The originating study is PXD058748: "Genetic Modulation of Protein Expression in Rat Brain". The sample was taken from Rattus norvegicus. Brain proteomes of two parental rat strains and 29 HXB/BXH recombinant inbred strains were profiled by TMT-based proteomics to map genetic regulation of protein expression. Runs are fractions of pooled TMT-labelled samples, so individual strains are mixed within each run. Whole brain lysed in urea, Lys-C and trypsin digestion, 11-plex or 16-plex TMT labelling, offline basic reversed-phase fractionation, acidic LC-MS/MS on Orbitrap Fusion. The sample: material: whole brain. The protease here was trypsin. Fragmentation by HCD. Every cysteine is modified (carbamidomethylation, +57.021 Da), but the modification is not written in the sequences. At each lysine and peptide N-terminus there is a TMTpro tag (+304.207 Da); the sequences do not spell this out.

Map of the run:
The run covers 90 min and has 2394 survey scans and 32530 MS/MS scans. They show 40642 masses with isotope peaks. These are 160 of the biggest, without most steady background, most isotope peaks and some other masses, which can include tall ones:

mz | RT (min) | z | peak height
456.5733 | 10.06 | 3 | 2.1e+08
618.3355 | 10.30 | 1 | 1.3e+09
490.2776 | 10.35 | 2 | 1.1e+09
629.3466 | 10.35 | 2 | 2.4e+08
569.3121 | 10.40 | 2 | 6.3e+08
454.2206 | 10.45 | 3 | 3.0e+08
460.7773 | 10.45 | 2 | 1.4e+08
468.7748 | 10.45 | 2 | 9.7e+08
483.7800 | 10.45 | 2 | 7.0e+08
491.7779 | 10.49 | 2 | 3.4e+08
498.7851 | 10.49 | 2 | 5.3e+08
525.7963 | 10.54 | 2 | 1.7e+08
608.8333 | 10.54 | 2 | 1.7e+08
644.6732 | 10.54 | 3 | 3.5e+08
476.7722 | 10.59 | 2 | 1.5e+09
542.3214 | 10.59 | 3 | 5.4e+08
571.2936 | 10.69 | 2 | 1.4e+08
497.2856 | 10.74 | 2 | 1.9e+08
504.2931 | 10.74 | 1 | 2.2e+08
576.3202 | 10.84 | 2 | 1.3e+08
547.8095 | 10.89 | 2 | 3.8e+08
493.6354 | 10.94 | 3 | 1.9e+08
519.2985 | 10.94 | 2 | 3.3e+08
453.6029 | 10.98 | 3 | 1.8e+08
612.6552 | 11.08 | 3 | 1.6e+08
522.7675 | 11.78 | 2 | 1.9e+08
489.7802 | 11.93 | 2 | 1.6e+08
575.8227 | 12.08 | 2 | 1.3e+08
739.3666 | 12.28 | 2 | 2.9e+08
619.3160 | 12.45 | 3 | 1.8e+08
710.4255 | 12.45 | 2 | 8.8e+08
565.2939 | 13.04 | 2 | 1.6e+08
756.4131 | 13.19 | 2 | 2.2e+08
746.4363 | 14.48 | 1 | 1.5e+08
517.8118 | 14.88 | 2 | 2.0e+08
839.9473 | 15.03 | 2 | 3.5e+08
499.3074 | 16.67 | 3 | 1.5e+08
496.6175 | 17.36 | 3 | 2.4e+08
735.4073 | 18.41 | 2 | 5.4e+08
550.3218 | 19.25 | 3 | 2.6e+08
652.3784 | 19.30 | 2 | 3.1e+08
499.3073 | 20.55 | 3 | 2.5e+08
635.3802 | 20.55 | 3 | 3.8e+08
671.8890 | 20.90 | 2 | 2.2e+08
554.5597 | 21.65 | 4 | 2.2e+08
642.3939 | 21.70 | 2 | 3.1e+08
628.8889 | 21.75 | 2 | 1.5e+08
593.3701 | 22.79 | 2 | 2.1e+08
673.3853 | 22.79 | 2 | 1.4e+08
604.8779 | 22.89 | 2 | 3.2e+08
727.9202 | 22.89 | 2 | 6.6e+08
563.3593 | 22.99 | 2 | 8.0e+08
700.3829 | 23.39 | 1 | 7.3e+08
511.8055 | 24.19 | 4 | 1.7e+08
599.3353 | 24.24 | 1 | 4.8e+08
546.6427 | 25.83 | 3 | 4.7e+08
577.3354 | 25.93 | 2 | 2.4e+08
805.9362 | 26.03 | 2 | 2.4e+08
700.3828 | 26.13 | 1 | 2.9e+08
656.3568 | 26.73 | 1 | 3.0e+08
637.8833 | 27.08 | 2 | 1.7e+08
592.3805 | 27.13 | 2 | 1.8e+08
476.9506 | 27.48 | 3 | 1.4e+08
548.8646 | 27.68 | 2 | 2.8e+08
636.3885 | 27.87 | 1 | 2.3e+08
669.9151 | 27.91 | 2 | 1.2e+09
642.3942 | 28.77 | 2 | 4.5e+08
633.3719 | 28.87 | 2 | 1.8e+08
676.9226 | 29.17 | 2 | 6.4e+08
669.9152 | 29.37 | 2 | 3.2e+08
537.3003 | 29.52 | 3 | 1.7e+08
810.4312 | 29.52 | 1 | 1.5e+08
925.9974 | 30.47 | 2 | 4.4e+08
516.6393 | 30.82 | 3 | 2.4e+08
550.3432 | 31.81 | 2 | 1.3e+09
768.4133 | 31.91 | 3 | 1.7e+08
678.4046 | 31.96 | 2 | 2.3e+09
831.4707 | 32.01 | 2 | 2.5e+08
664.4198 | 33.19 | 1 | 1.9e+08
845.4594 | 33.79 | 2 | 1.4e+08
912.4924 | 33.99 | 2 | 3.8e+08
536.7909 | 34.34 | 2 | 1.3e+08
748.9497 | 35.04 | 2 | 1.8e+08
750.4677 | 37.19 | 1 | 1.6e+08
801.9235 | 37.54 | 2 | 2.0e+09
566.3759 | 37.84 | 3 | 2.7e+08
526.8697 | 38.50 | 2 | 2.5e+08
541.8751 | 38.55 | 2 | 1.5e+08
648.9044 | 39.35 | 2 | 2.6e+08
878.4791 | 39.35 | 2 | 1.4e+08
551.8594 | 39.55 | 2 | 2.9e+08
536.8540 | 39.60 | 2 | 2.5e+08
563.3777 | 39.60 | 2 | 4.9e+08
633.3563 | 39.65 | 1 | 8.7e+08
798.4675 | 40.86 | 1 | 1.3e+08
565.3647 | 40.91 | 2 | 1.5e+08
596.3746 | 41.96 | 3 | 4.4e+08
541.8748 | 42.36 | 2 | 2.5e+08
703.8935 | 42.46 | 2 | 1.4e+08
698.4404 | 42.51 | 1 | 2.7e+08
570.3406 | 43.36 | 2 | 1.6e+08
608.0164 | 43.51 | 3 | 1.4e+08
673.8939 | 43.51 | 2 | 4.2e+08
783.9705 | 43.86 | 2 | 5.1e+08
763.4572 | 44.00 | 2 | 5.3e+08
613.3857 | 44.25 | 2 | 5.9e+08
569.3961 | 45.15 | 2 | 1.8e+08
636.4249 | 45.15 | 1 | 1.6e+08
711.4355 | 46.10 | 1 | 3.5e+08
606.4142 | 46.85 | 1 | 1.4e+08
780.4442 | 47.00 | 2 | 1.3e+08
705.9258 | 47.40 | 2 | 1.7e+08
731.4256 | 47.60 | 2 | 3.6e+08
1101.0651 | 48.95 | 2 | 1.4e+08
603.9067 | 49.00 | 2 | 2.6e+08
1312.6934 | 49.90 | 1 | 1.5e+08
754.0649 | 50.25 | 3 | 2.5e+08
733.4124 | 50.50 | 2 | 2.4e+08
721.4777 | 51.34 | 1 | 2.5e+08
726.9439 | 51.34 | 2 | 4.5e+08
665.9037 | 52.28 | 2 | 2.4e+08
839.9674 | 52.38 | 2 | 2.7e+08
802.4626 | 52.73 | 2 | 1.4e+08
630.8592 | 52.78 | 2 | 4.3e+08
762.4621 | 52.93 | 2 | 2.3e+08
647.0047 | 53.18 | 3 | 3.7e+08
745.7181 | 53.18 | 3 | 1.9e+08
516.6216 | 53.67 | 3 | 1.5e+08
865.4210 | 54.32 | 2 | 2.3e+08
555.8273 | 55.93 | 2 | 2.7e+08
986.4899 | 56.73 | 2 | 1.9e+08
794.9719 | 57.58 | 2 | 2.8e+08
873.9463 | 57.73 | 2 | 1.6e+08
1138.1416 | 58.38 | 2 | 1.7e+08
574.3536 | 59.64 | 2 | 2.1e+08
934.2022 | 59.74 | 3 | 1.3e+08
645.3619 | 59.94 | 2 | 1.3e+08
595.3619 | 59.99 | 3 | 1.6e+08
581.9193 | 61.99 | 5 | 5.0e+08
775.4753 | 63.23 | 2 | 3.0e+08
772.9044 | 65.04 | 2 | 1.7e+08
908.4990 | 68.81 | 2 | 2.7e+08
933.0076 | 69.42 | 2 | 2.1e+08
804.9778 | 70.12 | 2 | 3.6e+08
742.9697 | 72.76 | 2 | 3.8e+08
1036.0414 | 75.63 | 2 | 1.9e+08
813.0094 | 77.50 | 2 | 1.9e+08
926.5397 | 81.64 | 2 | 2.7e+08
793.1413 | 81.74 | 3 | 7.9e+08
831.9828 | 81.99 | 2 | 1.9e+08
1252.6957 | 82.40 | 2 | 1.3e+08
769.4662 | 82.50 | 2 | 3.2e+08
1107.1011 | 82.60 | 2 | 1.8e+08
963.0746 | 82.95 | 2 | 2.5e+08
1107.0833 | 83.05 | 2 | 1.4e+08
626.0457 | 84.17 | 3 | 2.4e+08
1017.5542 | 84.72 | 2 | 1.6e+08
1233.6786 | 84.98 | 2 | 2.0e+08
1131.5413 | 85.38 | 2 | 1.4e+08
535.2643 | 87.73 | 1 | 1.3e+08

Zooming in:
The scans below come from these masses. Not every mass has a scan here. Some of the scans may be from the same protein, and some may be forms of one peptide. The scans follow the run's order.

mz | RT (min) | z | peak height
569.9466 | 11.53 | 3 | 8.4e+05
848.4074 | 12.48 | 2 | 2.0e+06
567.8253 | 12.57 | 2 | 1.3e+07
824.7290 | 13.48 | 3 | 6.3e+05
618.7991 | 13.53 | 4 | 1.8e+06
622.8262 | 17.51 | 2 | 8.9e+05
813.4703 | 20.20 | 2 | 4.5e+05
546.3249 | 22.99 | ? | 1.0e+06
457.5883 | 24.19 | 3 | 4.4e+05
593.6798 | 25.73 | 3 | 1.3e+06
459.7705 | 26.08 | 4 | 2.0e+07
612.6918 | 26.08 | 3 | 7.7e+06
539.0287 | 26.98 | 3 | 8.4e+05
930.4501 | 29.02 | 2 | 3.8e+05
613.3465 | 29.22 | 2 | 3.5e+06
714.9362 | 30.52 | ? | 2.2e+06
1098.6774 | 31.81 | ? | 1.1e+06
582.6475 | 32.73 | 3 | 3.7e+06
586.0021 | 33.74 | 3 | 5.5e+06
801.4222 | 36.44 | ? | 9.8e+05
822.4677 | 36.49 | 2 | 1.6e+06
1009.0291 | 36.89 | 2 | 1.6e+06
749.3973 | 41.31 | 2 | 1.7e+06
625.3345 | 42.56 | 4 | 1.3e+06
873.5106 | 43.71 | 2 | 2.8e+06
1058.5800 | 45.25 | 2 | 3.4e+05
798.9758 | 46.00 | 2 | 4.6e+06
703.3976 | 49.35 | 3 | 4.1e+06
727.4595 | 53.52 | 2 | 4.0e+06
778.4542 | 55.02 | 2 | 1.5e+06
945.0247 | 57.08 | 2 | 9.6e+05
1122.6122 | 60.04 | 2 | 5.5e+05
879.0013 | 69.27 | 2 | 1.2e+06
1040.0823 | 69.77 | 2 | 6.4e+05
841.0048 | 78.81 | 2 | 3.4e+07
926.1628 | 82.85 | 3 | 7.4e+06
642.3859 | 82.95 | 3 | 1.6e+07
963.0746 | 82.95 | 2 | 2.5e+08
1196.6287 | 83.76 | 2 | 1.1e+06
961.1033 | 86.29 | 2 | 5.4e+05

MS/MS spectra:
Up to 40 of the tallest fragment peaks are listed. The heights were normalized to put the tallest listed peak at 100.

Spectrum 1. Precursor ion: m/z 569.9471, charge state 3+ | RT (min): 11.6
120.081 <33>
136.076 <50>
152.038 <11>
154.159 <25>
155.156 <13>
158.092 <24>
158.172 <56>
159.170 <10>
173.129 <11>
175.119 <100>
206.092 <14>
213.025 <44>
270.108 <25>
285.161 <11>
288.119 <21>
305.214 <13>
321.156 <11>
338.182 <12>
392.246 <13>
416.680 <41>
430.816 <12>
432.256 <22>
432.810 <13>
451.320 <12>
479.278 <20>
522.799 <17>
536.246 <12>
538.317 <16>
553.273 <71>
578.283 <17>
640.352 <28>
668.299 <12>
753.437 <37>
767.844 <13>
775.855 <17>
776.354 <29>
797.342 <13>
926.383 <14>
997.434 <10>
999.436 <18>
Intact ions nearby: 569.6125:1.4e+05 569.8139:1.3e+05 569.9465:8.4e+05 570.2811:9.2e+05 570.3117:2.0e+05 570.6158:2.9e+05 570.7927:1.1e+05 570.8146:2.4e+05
Assigned peaks: y1 175.119, y2 338.182, y4 553.273, y5 668.299, y6 797.342, y7 926.383, b1 392.246, b2 479.278, b7++ 578.283, y1-NH3 158.092, y2-NH3 321.156, y4-NH3 536.246, imm(F) 120.081, imm(Y) 136.076, intact tag 305.214
Likeliest peptide: SSFREEDNTYR, high
Source protein: AP-1 complex subunit gamma (Ap1g1, A0A8I5Y697)

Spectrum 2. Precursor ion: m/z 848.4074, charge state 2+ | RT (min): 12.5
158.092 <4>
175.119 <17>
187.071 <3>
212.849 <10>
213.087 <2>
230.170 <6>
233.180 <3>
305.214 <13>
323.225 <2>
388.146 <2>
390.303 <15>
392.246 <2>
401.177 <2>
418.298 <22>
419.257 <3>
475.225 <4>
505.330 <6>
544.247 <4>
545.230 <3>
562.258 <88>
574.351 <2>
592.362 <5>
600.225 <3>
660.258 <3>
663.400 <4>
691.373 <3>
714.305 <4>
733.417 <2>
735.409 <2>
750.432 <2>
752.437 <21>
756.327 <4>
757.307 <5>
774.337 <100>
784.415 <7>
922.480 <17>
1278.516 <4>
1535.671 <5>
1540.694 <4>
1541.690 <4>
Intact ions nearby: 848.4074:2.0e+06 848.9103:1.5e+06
Assigned peaks: y1 175.119, y5 475.225, y6 562.258, y8 774.337, y14 1278.516, b1 418.298, b2 505.330, b3 592.362, b4 663.400, b5 750.432, b7 922.480, y1-NH3 158.092, y4-NH3 401.177, y6-H2O 544.247, y6-NH3 545.230, y7-NH3 660.258, y8-H2O 756.327, y8-NH3 757.307, b3-H2O 574.351, a1 390.303, int. GE 187.071, int. DP 213.087, intact tag 305.214
Likeliest peptide: ISSASGDPDSGGGER, high
Source protein: Transmembrane protein with metallophosphoesterase domain (Tmppe, A0A8I6A1H4)

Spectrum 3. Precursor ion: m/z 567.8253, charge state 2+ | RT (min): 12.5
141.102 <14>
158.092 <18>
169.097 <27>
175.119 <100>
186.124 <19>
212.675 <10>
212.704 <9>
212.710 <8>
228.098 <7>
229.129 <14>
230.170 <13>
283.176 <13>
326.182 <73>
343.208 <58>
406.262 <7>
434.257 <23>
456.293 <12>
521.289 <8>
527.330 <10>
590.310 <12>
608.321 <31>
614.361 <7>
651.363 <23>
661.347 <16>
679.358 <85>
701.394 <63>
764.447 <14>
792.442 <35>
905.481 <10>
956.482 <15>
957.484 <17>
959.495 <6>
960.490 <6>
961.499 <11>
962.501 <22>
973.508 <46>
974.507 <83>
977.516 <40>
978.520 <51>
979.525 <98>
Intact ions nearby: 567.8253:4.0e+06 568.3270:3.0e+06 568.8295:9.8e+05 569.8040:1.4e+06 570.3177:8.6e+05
Assigned peaks: y1 175.119, y3 343.208, y4 456.293, y5 527.330, y6 614.361, y7 701.394, b1 434.257, b2 521.289, b3 608.321, b4 679.358, b5 792.442, y1-NH3 158.092, y2-NH3 229.129, y3-NH3 326.182, b3-H2O 590.310, b4-H2O 661.347, a1 406.262, a4 651.363, a5 764.447, int. PA-CO 141.102, int. PA 169.097
Likeliest peptide: ESSAIPAR, high
Source protein: GRIP1-associated protein 1 (Gripap1, Q9JHZ4)

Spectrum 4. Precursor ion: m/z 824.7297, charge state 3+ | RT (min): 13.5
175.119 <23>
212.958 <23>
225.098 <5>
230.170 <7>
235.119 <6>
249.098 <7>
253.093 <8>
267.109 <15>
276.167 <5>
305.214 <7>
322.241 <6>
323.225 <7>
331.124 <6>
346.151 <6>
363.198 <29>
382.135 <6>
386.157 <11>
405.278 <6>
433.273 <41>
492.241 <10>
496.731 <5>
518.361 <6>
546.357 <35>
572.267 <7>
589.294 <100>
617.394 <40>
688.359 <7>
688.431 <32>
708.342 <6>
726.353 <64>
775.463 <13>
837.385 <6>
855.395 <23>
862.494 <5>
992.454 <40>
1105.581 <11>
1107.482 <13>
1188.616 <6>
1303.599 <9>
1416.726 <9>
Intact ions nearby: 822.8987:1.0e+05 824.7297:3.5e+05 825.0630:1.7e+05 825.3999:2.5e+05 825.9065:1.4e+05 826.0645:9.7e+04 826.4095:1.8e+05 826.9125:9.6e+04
Assigned peaks: y1 175.119, y2 276.167, y3 363.198, y4 492.241, y5 589.294, y6 726.353, y7 855.395, y8 992.454, y8++ 496.731, y9 1107.482, b1 433.273, b2 546.357, b3 617.394, b4 688.431, b5 775.463, b6 862.494, b8 1105.581, y5-NH3 572.267, y6-H2O 708.342, y7-H2O 837.385, y11-CH4SO 1303.599, b9-CH4SO 1188.616, b11-CH4SO 1416.726, a1 405.278, a2 518.361, int. DH-CO 225.098, int. HP 235.119, int. HE-H2O 249.098, int. DH 253.093, int. HE 267.109, int. SQD 331.124, int. DHE 382.135, intact tag 305.214
Likeliest peptide: QLAASSQDM[Oxidation]IDHEHPESTR, high
Source protein: Spectrin beta chain, non-erythrocytic 2 (Sptbn2, Q9QWN8)

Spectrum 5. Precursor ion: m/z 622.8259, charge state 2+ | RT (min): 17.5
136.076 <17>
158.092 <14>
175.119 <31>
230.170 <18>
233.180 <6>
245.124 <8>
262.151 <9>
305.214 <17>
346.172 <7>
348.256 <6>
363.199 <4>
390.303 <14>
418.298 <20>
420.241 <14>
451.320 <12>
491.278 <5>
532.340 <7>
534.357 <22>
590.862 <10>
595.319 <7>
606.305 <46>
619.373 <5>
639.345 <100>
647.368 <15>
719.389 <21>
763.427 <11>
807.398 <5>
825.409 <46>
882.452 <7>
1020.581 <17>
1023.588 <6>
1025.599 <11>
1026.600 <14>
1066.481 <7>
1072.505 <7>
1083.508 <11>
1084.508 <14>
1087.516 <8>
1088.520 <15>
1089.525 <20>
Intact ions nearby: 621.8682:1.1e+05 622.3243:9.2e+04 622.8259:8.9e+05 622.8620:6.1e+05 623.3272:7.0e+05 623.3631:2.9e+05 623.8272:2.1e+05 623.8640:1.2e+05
Assigned peaks: y1 175.119, y2 262.151, y3 363.199, y5 639.345, y7 825.409, b1 420.241, b2 491.278, b3 606.305, b4 719.389, b5 882.452, y1-NH3 158.092, y2-NH3 245.124, y3-NH3 346.172, y7-H2O 807.398, imm(Y) 136.076, intact tag 305.214
Likeliest peptide: DADLYTSR, high
Source protein: Neurotrophic factor BDNF precursor form (Bdnf, P23363)

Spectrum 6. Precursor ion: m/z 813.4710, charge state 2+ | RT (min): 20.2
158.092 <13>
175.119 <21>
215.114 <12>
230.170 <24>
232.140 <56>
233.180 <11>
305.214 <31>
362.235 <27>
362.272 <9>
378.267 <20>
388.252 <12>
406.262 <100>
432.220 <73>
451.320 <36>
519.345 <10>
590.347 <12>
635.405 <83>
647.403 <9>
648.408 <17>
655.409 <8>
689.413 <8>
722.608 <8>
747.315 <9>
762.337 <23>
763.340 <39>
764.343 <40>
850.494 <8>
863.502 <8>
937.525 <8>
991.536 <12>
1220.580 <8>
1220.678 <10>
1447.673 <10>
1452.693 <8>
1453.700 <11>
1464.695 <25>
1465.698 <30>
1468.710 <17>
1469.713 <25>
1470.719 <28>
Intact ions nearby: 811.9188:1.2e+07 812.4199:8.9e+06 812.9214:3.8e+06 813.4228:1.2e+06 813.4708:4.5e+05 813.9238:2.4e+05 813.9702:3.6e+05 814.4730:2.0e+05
Assigned peaks: y1 451.320, y3 635.405, y5 850.494, y6 937.525, y9 1220.678, b1 406.262, b3 590.347, b4 689.413, b7 991.536, a1 378.267, intact tag 305.214
Likeliest peptide: TPSVSSQPSK, high
Source protein: Similar to CG31653-PA, isoform CRA_a (Bltp3b, A6IFS5)

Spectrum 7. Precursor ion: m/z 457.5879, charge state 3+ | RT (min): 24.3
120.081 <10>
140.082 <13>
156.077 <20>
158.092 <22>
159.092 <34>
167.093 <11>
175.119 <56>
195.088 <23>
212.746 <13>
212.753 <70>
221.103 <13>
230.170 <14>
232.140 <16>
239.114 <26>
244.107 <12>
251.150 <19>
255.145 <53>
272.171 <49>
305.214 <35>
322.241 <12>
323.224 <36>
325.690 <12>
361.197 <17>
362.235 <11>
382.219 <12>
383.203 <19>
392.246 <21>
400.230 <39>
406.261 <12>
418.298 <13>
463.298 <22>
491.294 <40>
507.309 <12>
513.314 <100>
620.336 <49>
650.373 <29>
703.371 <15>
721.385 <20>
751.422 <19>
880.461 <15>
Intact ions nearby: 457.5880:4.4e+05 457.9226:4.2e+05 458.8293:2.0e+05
Assigned peaks: y1 175.119, y2 272.171, y3 400.230, y4 513.314, y5 650.373, y5++ 325.690, y6 751.422, y7 880.461, b1 491.294, b2 620.336, b3 721.385, y1-NH3 158.092, y2-NH3 255.145, y3-H2O 382.219, y3-NH3 383.203, b3-H2O 703.371, a1 463.298, int. TH-H2O 221.103, int. TH 239.114, int. HL 251.150, imm(W) 159.092, intact tag 305.214
Likeliest peptide: WETHLQPR, high
Source protein: Glycerophosphocholine phosphodiesterase GPCPD1 (Gpcpd1, Q80VJ4)

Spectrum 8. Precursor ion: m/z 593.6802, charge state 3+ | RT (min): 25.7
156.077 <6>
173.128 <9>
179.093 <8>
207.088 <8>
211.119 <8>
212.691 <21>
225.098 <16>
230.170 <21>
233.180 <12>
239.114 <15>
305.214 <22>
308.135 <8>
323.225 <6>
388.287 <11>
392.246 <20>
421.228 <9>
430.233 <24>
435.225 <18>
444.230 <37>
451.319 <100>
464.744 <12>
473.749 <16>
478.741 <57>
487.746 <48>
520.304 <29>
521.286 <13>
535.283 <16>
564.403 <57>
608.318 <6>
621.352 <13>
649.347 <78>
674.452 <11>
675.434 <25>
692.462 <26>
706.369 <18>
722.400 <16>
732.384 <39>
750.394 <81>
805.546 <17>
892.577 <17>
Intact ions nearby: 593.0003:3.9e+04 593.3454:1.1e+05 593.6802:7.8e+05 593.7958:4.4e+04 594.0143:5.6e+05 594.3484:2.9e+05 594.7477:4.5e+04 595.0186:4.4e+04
Assigned peaks: y1 451.319, y2 564.403, y3 692.462, y4 805.546, y5 892.577, b1 392.246, b2 520.304, b3 649.347, b4 750.394, b5++ 444.230, b6++ 487.746, b8++ 608.318, y3-H2O 674.452, y3-NH3 675.434, b4-H2O 732.384, b5-H2O++ 435.225, b6-H2O++ 478.741, b7-H2O++ 535.283, a3 621.352, a4 722.400, int. HS-H2O 207.088, int. TH-CO 211.119, int. HS 225.098, int. TH 239.114, intact tag 305.214
Likeliest peptide: SQETHSLQLK, high
Source protein: Trafficking protein particle complex subunit 8 (Trappc8, F1M9W9)

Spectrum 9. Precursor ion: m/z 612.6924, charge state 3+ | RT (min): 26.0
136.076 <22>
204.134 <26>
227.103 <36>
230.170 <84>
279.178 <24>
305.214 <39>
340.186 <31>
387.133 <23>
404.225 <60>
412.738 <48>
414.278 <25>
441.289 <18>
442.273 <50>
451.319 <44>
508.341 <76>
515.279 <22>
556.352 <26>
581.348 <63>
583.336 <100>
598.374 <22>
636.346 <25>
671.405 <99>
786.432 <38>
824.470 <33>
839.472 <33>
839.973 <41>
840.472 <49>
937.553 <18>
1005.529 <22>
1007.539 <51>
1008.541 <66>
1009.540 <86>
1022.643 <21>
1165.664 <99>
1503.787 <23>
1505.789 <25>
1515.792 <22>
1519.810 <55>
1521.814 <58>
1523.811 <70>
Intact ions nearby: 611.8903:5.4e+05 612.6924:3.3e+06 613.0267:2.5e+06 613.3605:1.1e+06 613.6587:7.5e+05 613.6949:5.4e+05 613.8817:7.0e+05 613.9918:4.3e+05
Assigned peaks: y1 451.319, y2 508.341, y3 671.405, y4 786.432, b1 442.273, b2 598.374, b4 824.470, b4++ 412.738, b5 937.553, b7 1165.664, b7++ 583.336, b2-NH3 581.348, b4-NH3++ 404.225, a1 414.278, int. PE 227.103, int. PEL 340.186, imm(Y) 136.076, intact tag 305.214
Likeliest peptide: HRPELIDYGK, high
Source protein: Alpha-actinin-1 (Actn1, Q9Z1P2)

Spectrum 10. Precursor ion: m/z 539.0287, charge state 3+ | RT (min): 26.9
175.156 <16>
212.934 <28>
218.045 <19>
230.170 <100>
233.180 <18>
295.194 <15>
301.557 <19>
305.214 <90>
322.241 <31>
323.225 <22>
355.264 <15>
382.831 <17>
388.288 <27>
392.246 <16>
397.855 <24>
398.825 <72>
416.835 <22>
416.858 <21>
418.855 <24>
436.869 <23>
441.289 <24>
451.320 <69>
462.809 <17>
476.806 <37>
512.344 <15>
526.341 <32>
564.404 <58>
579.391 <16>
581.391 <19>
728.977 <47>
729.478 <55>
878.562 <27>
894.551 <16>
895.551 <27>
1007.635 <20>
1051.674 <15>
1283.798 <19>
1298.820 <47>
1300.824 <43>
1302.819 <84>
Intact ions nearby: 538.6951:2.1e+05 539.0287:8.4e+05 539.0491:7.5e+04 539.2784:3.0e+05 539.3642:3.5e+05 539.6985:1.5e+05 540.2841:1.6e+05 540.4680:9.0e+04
Assigned peaks: y1 451.320, y2 564.404, y6 878.562, b3++ 441.289, b4++ 476.806, b5 1051.674, b5++ 526.341, intact tag 305.214
Likeliest peptide: KGSAVLK, high
Source protein: GRIP1-associated protein 1 (Gripap1, Q9JHZ4)

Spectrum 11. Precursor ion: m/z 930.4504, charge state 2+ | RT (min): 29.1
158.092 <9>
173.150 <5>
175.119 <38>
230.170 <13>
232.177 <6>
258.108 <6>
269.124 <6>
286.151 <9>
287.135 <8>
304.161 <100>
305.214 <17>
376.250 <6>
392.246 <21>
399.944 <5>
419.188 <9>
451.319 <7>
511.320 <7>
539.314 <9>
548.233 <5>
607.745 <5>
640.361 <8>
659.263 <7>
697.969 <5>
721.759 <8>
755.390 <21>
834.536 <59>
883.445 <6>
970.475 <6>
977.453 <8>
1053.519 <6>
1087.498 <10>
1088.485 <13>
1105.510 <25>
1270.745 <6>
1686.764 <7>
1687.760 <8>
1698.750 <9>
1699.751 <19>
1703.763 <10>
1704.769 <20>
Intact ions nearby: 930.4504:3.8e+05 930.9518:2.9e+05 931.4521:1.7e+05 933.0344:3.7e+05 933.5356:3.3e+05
Assigned peaks: y1 175.119, y2 304.161, y3 419.188, y4 548.233, y8 977.453, y9 1105.510, b1 392.246, b2 539.314, b3 640.361, b4 755.390, b5 883.445, b6 970.475, y1-NH3 158.092, y2-H2O 286.151, y2-NH3 287.135, y5-NH3 659.263, y9-H2O 1087.498, y9-NH3 1088.485, b7-H2O 1053.519, a2 511.320, int. QE 258.108, intact tag 305.214
Likeliest peptide: SFTDQSTLQEDER, high
Source protein: protein-tyrosine-phosphatase (Ptpru, F1MAG7)

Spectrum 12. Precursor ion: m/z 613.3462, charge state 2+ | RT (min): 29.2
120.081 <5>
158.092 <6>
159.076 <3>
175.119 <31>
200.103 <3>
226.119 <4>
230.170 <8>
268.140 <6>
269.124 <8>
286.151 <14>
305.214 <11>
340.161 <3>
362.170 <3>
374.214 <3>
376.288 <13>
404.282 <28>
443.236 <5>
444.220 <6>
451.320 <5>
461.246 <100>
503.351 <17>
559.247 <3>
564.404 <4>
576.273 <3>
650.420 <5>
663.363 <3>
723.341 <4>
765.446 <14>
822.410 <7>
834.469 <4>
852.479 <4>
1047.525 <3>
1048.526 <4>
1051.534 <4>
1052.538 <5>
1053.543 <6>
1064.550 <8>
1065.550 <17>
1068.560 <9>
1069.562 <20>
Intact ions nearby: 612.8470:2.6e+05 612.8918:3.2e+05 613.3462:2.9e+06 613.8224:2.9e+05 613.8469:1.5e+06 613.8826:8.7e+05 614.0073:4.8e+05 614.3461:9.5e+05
Assigned peaks: y1 175.119, y3 374.214, y4 461.246, y5 576.273, y6 723.341, y6++ 362.170, y7 822.410, b1 404.282, b2 503.351, b3 650.420, b4 765.446, b5 852.479, y1-NH3 158.092, y2-NH3 286.151, y4-H2O 443.236, y4-NH3 444.220, y5-NH3 559.247, b5-H2O 834.469, a1 376.288, int. SA 159.076, int. AQ 200.103, imm(F) 120.081, intact tag 305.214
Likeliest peptide: VVFDSAQR, high
Source protein: Acylamino-acid-releasing enzyme (Apeh, P13676)

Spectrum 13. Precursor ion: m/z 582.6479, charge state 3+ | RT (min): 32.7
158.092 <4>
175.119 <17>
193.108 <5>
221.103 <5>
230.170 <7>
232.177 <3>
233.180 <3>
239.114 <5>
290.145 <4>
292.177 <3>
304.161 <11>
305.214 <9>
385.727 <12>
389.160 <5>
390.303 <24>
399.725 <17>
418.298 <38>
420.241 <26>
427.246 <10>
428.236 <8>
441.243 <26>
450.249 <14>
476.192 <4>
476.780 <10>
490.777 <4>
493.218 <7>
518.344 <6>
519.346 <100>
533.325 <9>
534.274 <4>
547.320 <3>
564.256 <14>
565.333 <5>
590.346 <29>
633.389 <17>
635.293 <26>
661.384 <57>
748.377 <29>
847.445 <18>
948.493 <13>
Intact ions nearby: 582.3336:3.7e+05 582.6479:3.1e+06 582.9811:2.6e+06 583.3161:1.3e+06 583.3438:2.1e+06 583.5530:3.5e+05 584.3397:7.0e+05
Assigned peaks: y1 175.119, y4 493.218, y5 564.256, y6 635.293, y7 748.377, y8 847.445, y9 948.493, b1 420.241, b2 533.325, b3 590.346, b4 661.384, b5++ 399.725, b6++ 450.249, y1-NH3 158.092, y3-NH3 389.160, y4-NH3 476.192, y10-H2O++ 534.274, b6-H2O++ 441.243, b7-H2O++ 490.777, b8-H2O++ 547.320, a4 633.389, int. HT-H2O 221.103, int. HT 239.114, intact tag 305.214
Likeliest peptide: DLGAHTVLAASCAR, high
Source protein: Protein THEM6 (Them6, Q5XIE1)

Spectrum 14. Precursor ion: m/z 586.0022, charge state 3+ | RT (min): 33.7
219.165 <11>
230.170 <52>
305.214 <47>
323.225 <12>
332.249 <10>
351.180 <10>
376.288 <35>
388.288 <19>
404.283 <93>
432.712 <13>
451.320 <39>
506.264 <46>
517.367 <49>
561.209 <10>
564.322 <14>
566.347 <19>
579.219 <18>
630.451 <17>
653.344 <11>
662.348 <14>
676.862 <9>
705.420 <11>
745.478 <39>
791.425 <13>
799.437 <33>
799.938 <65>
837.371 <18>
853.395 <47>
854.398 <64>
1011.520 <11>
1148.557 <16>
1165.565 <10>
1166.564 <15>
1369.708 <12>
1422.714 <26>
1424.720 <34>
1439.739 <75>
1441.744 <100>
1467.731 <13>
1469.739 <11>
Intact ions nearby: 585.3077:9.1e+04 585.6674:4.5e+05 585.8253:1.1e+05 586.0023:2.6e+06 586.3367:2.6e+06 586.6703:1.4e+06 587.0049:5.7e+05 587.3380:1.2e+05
Assigned peaks: y1 451.320, y2 566.347, y5 1011.520, y5++ 506.264, y8++ 676.862, b1 404.283, b2 517.367, b3 630.451, b4 745.478, b8++ 653.344, y3-NH3 705.420, a1 376.288, int. DCER 561.209, intact tag 305.214
Likeliest peptide: VILDCERDK, high
Source protein: Glutamate receptor 2 (Gria2, P19491)

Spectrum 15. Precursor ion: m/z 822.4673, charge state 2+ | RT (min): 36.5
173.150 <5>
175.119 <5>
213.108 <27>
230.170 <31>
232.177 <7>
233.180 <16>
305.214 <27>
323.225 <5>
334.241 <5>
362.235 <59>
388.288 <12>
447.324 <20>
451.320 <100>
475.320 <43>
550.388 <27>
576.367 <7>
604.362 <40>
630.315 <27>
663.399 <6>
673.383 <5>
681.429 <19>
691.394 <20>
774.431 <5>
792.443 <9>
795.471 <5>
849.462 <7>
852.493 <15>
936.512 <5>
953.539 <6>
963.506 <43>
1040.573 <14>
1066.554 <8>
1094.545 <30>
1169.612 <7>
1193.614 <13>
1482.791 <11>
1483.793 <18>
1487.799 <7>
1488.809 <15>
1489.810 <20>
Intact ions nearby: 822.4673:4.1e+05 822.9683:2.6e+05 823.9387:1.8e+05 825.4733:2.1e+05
Assigned peaks: y1 451.320, y2 550.388, y3 681.429, y4 795.471, y5 852.493, y6 953.539, y7 1040.573, y8 1169.612, b1 362.235, b2 475.320, b3 604.362, b4 691.394, b5 792.443, b6 849.462, b7 963.506, b8 1094.545, b9 1193.614, y6-NH3 936.512, b4-H2O 673.383, b5-H2O 774.431, a1 334.241, a2 447.324, a3 576.367, a4 663.399, a8 1066.554, intact tag 305.214
Likeliest peptide: GIESTGNMVK, high
Source protein: Filamin B (Flnb, A0A0G2JXT8)

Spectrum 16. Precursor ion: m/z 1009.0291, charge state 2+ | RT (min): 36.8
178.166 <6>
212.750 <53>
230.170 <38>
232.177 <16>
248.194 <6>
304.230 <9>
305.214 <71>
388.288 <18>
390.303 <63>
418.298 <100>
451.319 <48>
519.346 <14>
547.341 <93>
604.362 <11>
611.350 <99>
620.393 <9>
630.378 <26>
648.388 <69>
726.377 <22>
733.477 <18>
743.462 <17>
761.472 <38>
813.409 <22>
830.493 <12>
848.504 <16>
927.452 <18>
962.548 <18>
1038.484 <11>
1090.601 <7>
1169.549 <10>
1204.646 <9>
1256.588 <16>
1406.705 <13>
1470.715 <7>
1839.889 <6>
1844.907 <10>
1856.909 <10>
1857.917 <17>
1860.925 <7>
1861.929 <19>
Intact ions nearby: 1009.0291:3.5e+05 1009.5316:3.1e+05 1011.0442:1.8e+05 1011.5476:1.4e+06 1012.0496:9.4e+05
Assigned peaks: y1 451.319, y2 611.350, y3 726.377, y4 813.409, y5 927.452, y7 1169.549, y8 1256.588, y10 1470.715, b1 418.298, b2 547.341, b3 648.388, b4 761.472, b5 848.504, b6 962.548, b7 1090.601, b8 1204.646, b10 1406.705, y6-NH3 1038.484, b3-H2O 630.378, b4-H2O 743.462, b5-H2O 830.493, a1 390.303, a2 519.346, a3 620.393, a4 733.477, intact tag 305.214
Likeliest peptide: LETLSNQNSDCK, high
Source protein: ERC protein 2 (Erc2, Q8K3M6)

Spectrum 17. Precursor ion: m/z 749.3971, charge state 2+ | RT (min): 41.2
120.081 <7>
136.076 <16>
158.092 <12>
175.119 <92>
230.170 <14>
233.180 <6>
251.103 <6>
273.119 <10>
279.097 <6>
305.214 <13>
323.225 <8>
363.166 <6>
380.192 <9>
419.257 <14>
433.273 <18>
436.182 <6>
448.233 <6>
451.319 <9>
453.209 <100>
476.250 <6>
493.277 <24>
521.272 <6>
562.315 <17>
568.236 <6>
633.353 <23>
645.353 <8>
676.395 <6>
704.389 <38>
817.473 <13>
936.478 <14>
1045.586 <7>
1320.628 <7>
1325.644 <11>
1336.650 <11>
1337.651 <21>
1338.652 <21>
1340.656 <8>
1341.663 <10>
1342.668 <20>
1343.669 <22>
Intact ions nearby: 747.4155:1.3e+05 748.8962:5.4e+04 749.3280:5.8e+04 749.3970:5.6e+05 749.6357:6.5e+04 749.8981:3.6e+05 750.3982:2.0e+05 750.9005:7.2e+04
Assigned peaks: y1 175.119, y3 453.209, y4 568.236, y8 936.478, b1 433.273, b2 562.315, b3 633.353, b4 704.389, b5 817.473, b7 1045.586, y1-NH3 158.092, y2-NH3 273.119, y3-NH3 436.182, a4 676.395, int. DY-CO 251.103, int. DY 279.097, imm(Y) 136.076, intact tag 305.214
Likeliest peptide: QEAAILDYDR, high
Source protein: Laminin subunit gamma-1 (Lamc1, F1MAA7)

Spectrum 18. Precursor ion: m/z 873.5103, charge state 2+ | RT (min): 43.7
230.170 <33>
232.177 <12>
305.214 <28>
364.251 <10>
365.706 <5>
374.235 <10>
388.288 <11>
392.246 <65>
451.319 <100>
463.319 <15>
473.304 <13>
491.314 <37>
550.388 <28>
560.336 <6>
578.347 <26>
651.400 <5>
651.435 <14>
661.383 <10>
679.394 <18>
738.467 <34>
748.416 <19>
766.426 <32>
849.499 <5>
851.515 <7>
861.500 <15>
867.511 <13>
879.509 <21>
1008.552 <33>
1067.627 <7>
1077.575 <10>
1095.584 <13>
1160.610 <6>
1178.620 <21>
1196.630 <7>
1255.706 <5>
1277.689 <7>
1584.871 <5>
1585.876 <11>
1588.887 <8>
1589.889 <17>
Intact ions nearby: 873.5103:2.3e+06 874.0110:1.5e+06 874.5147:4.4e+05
Assigned peaks: y1 451.319, y2 550.388, y3 651.435, y4 738.467, y5 867.511, y7 1067.627, y9 1255.706, b1 392.246, b2 491.314, b3 578.347, b4 679.394, b5 766.426, b6 879.509, b7 1008.552, b8 1095.584, b9 1196.630, y5-H2O 849.499, b2-H2O 473.304, b3-H2O 560.336, b4-H2O 661.383, b5-H2O 748.416, b6-H2O 861.500, b8-H2O 1077.575, b9-H2O 1178.620, b10-H2O 1277.689, a1 364.251, a2 463.319, a4 651.400, a6 851.515, intact tag 305.214
Likeliest peptide: SVSTSLESTVK, high
Source protein: Ig-like domain-containing protein (B2RYW6)

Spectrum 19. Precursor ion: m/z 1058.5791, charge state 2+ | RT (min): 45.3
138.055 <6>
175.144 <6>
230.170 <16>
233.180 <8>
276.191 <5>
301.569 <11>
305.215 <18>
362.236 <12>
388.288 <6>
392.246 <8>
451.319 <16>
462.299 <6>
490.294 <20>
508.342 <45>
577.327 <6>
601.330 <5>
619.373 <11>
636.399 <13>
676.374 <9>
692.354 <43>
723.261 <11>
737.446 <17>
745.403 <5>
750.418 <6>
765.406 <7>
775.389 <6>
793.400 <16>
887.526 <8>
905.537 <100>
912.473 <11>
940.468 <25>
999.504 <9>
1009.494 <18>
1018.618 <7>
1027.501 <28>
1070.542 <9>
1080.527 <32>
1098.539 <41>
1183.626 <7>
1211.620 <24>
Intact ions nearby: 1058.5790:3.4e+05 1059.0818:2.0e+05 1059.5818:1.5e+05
Assigned peaks: y1 451.319, y2 508.342, y3 636.399, y4 737.446, y6 905.537, y7 1018.618, b1 362.236, b2 490.294, b3 577.327, b4 692.354, b5 793.400, b6 940.468, b7 1027.501, b8 1098.539, b9 1211.620, y3-NH3 619.373, y6-H2O 887.526, b5-H2O 775.389, b7-H2O 1009.494, b8-H2O 1080.527, a2 462.299, a5 765.406, a6 912.473, a7 999.504, a8 1070.542, a9 1183.626, intact tag 305.215
Likeliest peptide: GQSDTFSAIPATQGK, high
Source protein: non-specific serine/threonine protein kinase (Mast4, A0ABK0M1X8)

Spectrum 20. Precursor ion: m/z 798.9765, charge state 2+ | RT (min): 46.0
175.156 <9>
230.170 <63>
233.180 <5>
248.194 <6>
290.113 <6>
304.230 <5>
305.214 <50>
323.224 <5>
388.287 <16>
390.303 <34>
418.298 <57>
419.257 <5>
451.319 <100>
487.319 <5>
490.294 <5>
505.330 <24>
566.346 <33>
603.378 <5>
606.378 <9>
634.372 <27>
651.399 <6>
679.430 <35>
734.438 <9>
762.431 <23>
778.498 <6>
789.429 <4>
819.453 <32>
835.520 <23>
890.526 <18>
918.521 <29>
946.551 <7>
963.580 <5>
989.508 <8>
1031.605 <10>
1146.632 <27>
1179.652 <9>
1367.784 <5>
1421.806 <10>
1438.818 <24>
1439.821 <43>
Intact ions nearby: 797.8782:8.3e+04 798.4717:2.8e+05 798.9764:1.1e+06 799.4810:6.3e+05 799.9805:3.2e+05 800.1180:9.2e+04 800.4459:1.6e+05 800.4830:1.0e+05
Assigned peaks: y1 451.319, y2 566.346, y3 679.430, y4 778.498, y5 835.520, y6 963.580, y8 1179.652, b1 418.298, b2 505.330, b3 634.372, b4 762.431, b5 819.453, b6 918.521, b7 1031.605, b8 1146.632, y6-NH3 946.551, b2-H2O 487.319, a1 390.303, a3 606.378, a4 734.438, a6 890.526, intact tag 305.214
Likeliest peptide: LSEQGVLDK, high
Source protein: a variant or close relative of Glutamate receptor 2 (Gria2, P19491)

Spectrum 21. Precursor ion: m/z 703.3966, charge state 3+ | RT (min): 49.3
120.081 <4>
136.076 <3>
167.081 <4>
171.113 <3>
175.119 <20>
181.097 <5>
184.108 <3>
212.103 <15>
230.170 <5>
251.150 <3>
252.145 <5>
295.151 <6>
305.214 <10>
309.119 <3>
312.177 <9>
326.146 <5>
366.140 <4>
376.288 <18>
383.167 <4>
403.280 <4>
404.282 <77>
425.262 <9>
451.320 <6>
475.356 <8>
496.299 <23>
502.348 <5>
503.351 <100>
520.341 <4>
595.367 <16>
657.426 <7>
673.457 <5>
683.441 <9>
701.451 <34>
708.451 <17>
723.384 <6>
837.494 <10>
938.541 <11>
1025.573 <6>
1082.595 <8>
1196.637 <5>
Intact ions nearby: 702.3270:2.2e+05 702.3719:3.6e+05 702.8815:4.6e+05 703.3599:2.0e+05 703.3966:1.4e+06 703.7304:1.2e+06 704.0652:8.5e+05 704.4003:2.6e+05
Assigned peaks: y1 175.119, y2 312.177, y3 425.262, y4 496.299, y5 595.367, y6 708.451, y7 837.494, y8 938.541, y9 1025.573, y10 1082.595, y11 1196.637, b1 404.282, b2 503.351, b4 701.451, y2-NH3 295.151, b4-H2O 683.441, a1 376.288, a2 475.356, a4 673.457, int. VA 171.113, int. PN-CO 184.108, int. PN 212.103, int. LH 251.150, int. PNN 326.146, int. PNNG 383.167, intact tag 305.214
Likeliest peptide: VVPTPNNGSTELVALHR, high
Source protein: Endoplasmic reticulum transmembrane helix translocase (Atp13a1, A6KAB6)

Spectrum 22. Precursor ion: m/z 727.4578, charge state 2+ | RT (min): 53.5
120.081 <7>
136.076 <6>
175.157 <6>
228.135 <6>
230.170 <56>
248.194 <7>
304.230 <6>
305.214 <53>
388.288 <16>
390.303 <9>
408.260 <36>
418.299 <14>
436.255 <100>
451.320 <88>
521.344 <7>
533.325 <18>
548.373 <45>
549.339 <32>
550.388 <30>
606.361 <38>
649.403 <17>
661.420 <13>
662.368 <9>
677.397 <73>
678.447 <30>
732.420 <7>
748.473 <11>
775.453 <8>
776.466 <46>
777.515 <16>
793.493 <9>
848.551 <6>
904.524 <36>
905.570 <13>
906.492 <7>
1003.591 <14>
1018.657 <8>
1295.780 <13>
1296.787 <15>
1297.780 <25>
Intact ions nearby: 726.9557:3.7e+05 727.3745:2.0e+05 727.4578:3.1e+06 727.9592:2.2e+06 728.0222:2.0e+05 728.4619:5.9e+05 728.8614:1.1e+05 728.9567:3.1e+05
Assigned peaks: y1 451.320, y2 550.388, y3 678.447, y4 777.515, y5 848.551, y6 905.570, y7 1018.657, b1 436.255, b2 549.339, b3 606.361, b4 677.397, b5 776.466, b6 904.524, b7 1003.591, y3-NH3 661.420, a1 408.260, a2 521.344, a4 649.403, a5 748.473, int. VQ 228.135, intact tag 305.214
Likeliest peptide: MLGAVQVK, high
Source protein: Syntaxin-binding protein 6 (Stxbp6, A0A8I6AIW8)

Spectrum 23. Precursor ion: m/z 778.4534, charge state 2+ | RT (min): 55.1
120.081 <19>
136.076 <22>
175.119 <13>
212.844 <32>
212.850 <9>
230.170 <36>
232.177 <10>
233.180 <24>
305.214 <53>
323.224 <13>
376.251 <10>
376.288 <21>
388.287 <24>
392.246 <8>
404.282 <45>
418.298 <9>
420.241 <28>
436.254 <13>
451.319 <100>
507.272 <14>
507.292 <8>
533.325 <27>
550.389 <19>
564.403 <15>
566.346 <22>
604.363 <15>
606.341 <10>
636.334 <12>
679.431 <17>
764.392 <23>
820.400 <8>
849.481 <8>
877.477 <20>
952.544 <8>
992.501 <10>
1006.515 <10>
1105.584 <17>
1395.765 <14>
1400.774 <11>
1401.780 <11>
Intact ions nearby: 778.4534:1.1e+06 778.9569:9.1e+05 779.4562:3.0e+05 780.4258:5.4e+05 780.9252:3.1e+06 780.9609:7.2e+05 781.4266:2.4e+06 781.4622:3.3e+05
Assigned peaks: y1 451.319, y2 566.346, y3 679.431, y5 952.544, b1 404.282, b2 533.325, b3 604.363, b4 764.392, b5 877.477, b7 1105.584, a1 376.288, a5 849.481, intact tag 305.214
Likeliest peptide: VEACLLDK, high
Source protein: Gamma-interferon-inducible lysosomal thiol reductase (Ifi30, Q499T2)

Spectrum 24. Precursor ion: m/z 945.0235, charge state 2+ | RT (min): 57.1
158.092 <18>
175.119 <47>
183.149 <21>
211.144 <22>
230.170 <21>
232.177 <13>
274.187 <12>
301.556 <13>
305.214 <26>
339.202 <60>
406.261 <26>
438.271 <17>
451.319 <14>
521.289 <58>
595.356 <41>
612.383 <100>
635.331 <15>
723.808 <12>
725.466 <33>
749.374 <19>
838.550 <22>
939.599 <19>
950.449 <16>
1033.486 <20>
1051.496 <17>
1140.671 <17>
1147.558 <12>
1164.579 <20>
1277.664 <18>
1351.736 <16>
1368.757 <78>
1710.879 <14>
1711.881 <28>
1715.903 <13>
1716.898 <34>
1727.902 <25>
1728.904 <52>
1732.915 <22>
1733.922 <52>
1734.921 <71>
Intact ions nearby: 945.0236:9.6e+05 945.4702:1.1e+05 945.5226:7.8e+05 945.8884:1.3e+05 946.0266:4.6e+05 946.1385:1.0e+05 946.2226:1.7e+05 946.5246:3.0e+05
Assigned peaks: y1 175.119, y2 274.187, y5 612.383, y6 725.466, y7 838.550, y8 939.599, y10 1140.671, y12 1368.757, b1 406.261, b2 521.289, b3 635.331, b4 749.374, b6 950.449, b7 1051.496, b8 1164.579, b9 1277.664, y1-NH3 158.092, y5-NH3 595.356, y12-NH3 1351.736, b7-H2O 1033.486, b8-NH3 1147.558, int. LP-CO 183.149, int. LP 211.144, int. PLQ 339.202, int. PLQV 438.271, intact tag 305.214
Likeliest peptide: TDNNSNTLLPLQVR, high
Source protein: Cytoplasmic polyadenylation element binding protein 2 (Cpeb2, A0ABK0LST5)

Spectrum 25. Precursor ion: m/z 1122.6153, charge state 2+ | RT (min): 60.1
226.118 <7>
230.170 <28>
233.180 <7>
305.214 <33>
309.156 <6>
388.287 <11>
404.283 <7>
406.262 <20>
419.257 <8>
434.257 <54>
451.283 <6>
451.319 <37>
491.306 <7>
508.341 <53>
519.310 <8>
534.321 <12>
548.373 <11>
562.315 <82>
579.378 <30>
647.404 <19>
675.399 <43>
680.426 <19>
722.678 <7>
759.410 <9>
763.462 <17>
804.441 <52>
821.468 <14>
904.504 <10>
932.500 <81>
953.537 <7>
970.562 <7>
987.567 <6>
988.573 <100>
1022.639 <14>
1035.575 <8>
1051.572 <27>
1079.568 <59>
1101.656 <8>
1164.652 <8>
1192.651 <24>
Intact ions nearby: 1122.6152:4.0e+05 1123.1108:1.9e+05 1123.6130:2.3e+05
Assigned peaks: y1 451.319, y2 508.341, y3 579.378, y4 680.426, b1 434.257, b2 562.315, b3 675.399, b4 804.441, b5 932.500, b6 1079.568, b7 1192.651, y5-CH4SO 763.462, y7-CH4SO 988.573, y8-CH4SO 1101.656, a1 406.262, a2 534.321, a3 647.404, a5 904.504, a6 1051.572, a7 1164.652, int. PQ 226.118, intact tag 305.214
Likeliest peptide: EQIEQFIPQM[Oxidation]TAGK, high
Source protein: Long-chain specific acyl-CoA dehydrogenase, mitochondrial (Acadl, P15650)

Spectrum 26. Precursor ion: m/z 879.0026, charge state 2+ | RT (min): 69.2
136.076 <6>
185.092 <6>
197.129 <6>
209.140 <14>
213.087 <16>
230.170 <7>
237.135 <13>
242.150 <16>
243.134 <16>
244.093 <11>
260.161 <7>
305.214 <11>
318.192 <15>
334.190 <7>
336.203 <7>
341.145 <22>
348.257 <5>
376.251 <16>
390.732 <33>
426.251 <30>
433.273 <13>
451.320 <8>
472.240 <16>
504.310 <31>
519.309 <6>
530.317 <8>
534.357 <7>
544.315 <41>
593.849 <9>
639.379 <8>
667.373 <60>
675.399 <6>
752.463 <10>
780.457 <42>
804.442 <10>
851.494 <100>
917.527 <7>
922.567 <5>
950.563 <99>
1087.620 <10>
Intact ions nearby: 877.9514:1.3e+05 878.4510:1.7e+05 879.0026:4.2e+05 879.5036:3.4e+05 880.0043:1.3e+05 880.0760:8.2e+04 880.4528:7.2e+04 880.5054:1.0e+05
Assigned peaks: y1 451.320, b1 433.273, b3 675.399, b4 804.442, b5 917.527, y2-CH4SO 534.357, intact tag 305.214
Likeliest peptide: QLEEILEM[Oxidation]K, fairly high
Source protein: ERC protein 2 (Erc2, Q8K3M6)

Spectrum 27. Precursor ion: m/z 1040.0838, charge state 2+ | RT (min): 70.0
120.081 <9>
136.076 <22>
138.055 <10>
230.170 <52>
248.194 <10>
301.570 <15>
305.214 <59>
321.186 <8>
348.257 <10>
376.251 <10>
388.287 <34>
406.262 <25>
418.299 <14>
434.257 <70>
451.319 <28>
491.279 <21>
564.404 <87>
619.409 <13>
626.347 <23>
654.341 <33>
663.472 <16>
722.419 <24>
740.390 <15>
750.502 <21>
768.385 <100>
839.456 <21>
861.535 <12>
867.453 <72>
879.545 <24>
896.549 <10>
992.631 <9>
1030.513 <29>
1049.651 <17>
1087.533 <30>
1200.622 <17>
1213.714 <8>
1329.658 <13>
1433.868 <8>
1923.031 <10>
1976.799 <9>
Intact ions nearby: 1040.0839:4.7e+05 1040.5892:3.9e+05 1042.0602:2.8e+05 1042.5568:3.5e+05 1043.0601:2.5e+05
Assigned peaks: y2 564.404, y3 663.472, y4 750.502, y5 879.545, y6 992.631, y7 1049.651, b1 434.257, b2 491.279, b3 654.341, b4 768.385, b5 867.453, b6 1030.513, b7 1087.533, b8 1200.622, b9 1329.658, y5-H2O 861.535, a1 406.262, a3 626.347, a4 740.390, a5 839.456, int. SVK 619.409, imm(Y) 136.076, intact tag 305.214
Likeliest peptide: EGYNVYGIESVKI, high
Source protein: Glutamate receptor 2 (Gria2, P19491)

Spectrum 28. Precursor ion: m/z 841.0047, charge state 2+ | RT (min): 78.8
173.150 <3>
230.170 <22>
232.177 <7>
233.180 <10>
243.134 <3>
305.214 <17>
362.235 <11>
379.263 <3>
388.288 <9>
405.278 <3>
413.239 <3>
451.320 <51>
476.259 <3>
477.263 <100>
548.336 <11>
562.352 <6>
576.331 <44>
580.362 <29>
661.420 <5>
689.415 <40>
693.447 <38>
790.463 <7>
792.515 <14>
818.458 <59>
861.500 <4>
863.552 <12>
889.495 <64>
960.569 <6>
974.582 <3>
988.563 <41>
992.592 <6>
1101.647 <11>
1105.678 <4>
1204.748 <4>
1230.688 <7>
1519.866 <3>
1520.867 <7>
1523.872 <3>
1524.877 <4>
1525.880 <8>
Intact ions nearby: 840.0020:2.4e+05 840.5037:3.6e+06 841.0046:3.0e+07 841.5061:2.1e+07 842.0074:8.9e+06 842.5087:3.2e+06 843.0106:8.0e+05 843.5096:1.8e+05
Assigned peaks: y1 451.320, y2 580.362, y3 693.447, y4 792.515, y5 863.552, y6 992.592, y7 1105.678, y8 1204.748, b1 362.235, b2 477.263, b3 576.331, b4 689.415, b5 818.458, b6 889.495, b7 988.563, b8 1101.647, b9 1230.688, y2-H2O 562.352, y6-H2O 974.582, a3 548.336, a4 661.420, a5 790.463, a6 861.500, a7 960.569, int. LE 243.134, int. VLEA 413.239, intact tag 305.214
Likeliest peptide: GDVLEAVLEK, high
Source protein: Reticulon-3 (Rtn3, Q6RJR6)

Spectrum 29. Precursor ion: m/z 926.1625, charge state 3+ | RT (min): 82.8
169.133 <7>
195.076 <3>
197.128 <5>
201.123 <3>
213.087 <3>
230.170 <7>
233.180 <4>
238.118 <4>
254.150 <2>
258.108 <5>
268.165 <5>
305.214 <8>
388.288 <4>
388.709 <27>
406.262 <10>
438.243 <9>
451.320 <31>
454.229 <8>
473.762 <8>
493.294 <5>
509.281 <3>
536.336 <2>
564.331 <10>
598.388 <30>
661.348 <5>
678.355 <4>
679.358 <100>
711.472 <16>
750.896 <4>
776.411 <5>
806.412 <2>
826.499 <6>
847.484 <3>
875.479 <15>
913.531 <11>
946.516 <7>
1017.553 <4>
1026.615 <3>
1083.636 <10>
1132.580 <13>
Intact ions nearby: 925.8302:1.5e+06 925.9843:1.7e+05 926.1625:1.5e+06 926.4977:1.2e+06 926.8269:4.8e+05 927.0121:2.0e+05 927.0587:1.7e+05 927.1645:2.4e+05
Assigned peaks: y1 451.320, y2 598.388, y3 711.472, y4 826.499, y5 913.531, y6 1026.615, y7 1083.636, b1 406.262, b2 493.294, b3 564.331, b4 679.358, b5 776.411, b6 875.479, b7 946.516, b8 1017.553, b9 1132.580, b4-H2O 661.348, a3 536.336, a6 847.484, int. PV-CO 169.133, int. PV 197.128, int. LS 201.123, int. DP 213.087, int. AAD 258.108, int. PVA 268.165, int. PVAAD 454.229, intact tag 305.214
Likeliest peptide: TSADPVAADLEM[Oxidation]ATGLSDIFK, fairly high
Source protein: Coiled-coil domain-containing protein 127 (Ccdc127, Q6PEB9)

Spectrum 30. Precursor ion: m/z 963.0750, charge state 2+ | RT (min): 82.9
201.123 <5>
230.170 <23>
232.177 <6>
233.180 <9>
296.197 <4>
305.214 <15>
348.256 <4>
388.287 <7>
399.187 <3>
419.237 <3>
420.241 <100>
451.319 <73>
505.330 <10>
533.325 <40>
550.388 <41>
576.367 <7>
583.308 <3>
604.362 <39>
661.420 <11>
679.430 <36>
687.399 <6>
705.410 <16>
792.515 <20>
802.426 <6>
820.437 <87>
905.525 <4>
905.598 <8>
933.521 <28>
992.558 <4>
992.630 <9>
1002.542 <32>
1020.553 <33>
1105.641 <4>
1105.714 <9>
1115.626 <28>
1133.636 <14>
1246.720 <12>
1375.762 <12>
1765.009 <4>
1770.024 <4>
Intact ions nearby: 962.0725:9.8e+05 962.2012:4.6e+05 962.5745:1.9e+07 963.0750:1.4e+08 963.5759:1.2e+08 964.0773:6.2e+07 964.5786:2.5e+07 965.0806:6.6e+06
Assigned peaks: y1 451.319, y2 550.388, y3 679.430, y4 792.515, y5 905.598, y6 992.630, y7 1105.714, b1 420.241, b2 533.325, b3 604.362, b4 705.410, b5 820.437, b6 933.521, b7 1020.553, b8 1133.636, b9 1246.720, b10 1375.762, y3-H2O 661.420, b4-H2O 687.399, b5-H2O 802.426, b7-H2O 1002.542, b8-H2O 1115.626, a2 505.330, a3 576.367, a6 905.525, a7 992.558, a8 1105.641, int. LS 201.123, intact tag 305.214
Likeliest peptide: DLATDLSLIEVK, high
Source protein: Microtubule-associated protein 2 (Map2, P15146)

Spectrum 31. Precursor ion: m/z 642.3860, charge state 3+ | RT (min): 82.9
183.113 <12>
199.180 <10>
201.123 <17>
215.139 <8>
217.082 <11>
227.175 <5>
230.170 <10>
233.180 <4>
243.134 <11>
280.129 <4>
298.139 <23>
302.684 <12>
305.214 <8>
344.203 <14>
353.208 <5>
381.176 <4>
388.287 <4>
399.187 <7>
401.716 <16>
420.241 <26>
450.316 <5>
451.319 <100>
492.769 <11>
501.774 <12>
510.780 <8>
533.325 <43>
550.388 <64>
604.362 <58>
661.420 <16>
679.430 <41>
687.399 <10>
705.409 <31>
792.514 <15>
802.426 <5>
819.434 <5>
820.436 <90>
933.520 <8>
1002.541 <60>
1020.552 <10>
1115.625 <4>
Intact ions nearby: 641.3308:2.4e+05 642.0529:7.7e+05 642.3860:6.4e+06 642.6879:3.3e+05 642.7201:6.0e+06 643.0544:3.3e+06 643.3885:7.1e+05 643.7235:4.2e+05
The same neutral mass as scan 30, in a different charge state and at about the same time. The peaks in common include that scan's b4, b5, b6, b7, y1, y2, y3 and y4.
Assigned peaks: y1 451.319, y2 550.388, y3 679.430, y4 792.514, b1 420.241, b2 533.325, b3 604.362, b4 705.409, b5 820.436, b6 933.520, b7 1020.552, y3-H2O 661.420, b4-H2O 687.399, b5-H2O 802.426, b7-H2O 1002.541, b8-H2O 1115.625, int. LS-H2O 183.113, int. LI-CO 199.180, int. LS 201.123, int. IE-CO 215.139, int. TD 217.082, int. LI 227.175, int. IE 243.134, intact tag 305.214
Likeliest peptide: DLATDLSLIEVK, high
Source protein: Microtubule-associated protein 2 (Map2, P15146)

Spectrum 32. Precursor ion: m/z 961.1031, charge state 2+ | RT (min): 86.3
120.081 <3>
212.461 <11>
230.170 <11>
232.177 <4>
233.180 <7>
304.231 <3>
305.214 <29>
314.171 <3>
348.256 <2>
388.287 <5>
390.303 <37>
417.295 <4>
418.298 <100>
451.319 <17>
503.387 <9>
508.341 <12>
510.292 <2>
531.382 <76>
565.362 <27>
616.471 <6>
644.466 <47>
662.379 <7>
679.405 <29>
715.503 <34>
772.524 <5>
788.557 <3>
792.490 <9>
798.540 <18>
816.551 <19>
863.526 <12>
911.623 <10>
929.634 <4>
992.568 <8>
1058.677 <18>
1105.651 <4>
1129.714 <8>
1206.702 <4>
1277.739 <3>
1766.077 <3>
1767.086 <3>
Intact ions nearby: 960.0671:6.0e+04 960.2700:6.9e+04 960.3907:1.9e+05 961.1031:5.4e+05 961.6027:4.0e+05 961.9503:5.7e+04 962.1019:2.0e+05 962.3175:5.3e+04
Assigned peaks: y1 451.319, y2 508.341, y3 565.362, y4 679.405, y5 792.490, y6 863.526, y7 992.568, y8 1105.651, y9 1206.702, y10 1277.739, b1 418.298, b2 531.382, b3 644.466, b4 715.503, b5 816.551, b6 929.634, b7 1058.677, b8 1129.714, y4-NH3 662.379, b5-H2O 798.540, b6-H2O 911.623, a1 390.303, a2 503.387, a3 616.471, a5 788.557, int. IEA 314.171, intact tag 305.214
Likeliest peptide: LLLATIEAINGGK, high
Source protein: Aldehyde dehydrogenase 1A1 (Aldh1a1, P51647)

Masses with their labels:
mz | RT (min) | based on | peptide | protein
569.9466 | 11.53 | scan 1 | SSFREEDNTYR | Ap1g1
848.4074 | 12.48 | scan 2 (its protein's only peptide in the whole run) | ISSASGDPDSGGGER | Tmppe (rests on one peptide)
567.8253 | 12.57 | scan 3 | ESSAIPAR | Gripap1
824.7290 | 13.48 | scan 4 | QLAASSQDM[Oxidation]IDHEHPESTR | Sptbn2
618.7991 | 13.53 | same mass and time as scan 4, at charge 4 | QLAASSQDM[Oxidation]IDHEHPESTR | Sptbn2
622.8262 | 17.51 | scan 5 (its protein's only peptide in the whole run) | DADLYTSR | Bdnf (rests on one peptide)
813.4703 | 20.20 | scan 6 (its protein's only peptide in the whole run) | TPSVSSQPSK | Bltp3b (rests on one peptide)
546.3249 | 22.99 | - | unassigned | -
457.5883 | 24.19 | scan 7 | WETHLQPR | Gpcpd1
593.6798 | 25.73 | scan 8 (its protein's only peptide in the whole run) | SQETHSLQLK | Trappc8 (rests on one peptide)
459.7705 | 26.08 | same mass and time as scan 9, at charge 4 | HRPELIDYGK | Actn1
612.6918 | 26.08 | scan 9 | HRPELIDYGK | Actn1
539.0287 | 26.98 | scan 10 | KGSAVLK | Gripap1
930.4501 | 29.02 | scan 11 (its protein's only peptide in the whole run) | SFTDQSTLQEDER | Ptpru (rests on one peptide)
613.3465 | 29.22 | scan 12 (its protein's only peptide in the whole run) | VVFDSAQR | Apeh (rests on one peptide)
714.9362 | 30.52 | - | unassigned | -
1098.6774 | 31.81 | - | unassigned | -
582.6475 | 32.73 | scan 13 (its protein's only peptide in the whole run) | DLGAHTVLAASCAR | Them6 (rests on one peptide)
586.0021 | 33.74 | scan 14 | VILDCERDK | Gria2
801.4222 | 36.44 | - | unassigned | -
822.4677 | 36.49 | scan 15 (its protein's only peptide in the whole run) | GIESTGNMVK | Flnb (rests on one peptide)
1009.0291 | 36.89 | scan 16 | LETLSNQNSDCK | Erc2
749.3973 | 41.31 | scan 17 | QEAAILDYDR | Lamc1
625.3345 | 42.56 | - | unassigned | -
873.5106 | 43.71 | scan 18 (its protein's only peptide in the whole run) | SVSTSLESTVK | Ig-like domain-containing protein (B2RYW6) (rests on one peptide)
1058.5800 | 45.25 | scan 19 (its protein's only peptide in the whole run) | GQSDTFSAIPATQGK | Mast4 (rests on one peptide)
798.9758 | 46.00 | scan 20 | LSEQGVLDK | a variant or close relative of Gria2
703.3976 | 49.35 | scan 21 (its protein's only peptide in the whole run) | VVPTPNNGSTELVALHR | Atp13a1 (rests on one peptide)
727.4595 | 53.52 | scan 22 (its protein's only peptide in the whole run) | MLGAVQVK | Stxbp6 (rests on one peptide)
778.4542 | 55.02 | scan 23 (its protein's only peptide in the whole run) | VEACLLDK | Ifi30 (rests on one peptide)
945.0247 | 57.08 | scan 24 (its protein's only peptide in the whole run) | TDNNSNTLLPLQVR | Cpeb2 (rests on one peptide)
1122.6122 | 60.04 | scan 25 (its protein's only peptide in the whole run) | EQIEQFIPQM[Oxidation]TAGK | Acadl (rests on one peptide)
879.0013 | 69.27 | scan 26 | QLEEILEM[Oxidation]K | Erc2
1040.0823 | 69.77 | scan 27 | EGYNVYGIESVKI | Gria2
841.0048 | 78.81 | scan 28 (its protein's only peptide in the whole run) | GDVLEAVLEK | Rtn3 (rests on one peptide)
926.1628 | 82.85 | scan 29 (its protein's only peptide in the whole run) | TSADPVAADLEM[Oxidation]ATGLSDIFK | Ccdc127 (rests on one peptide)
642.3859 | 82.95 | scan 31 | DLATDLSLIEVK | Map2
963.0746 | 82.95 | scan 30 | DLATDLSLIEVK | Map2
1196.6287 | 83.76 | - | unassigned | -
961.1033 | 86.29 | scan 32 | LLLATIEAINGGK | Aldh1a1

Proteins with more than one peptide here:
- Scans 3 and 10: 2 peptides of GRIP1-associated protein 1 (Gripap1, Q9JHZ4). These scans cover residues 602-608 and 676-683 of its 837 residues.
- Scans 14, 20 and 27: 3 peptides of Glutamate receptor 2 (Gria2, P19491) or of its close relatives.
- Scans 16 and 26: 2 peptides of ERC protein 2 (Erc2, Q8K3M6). These scans cover residues 457-468 and 847-855 of its 957 residues.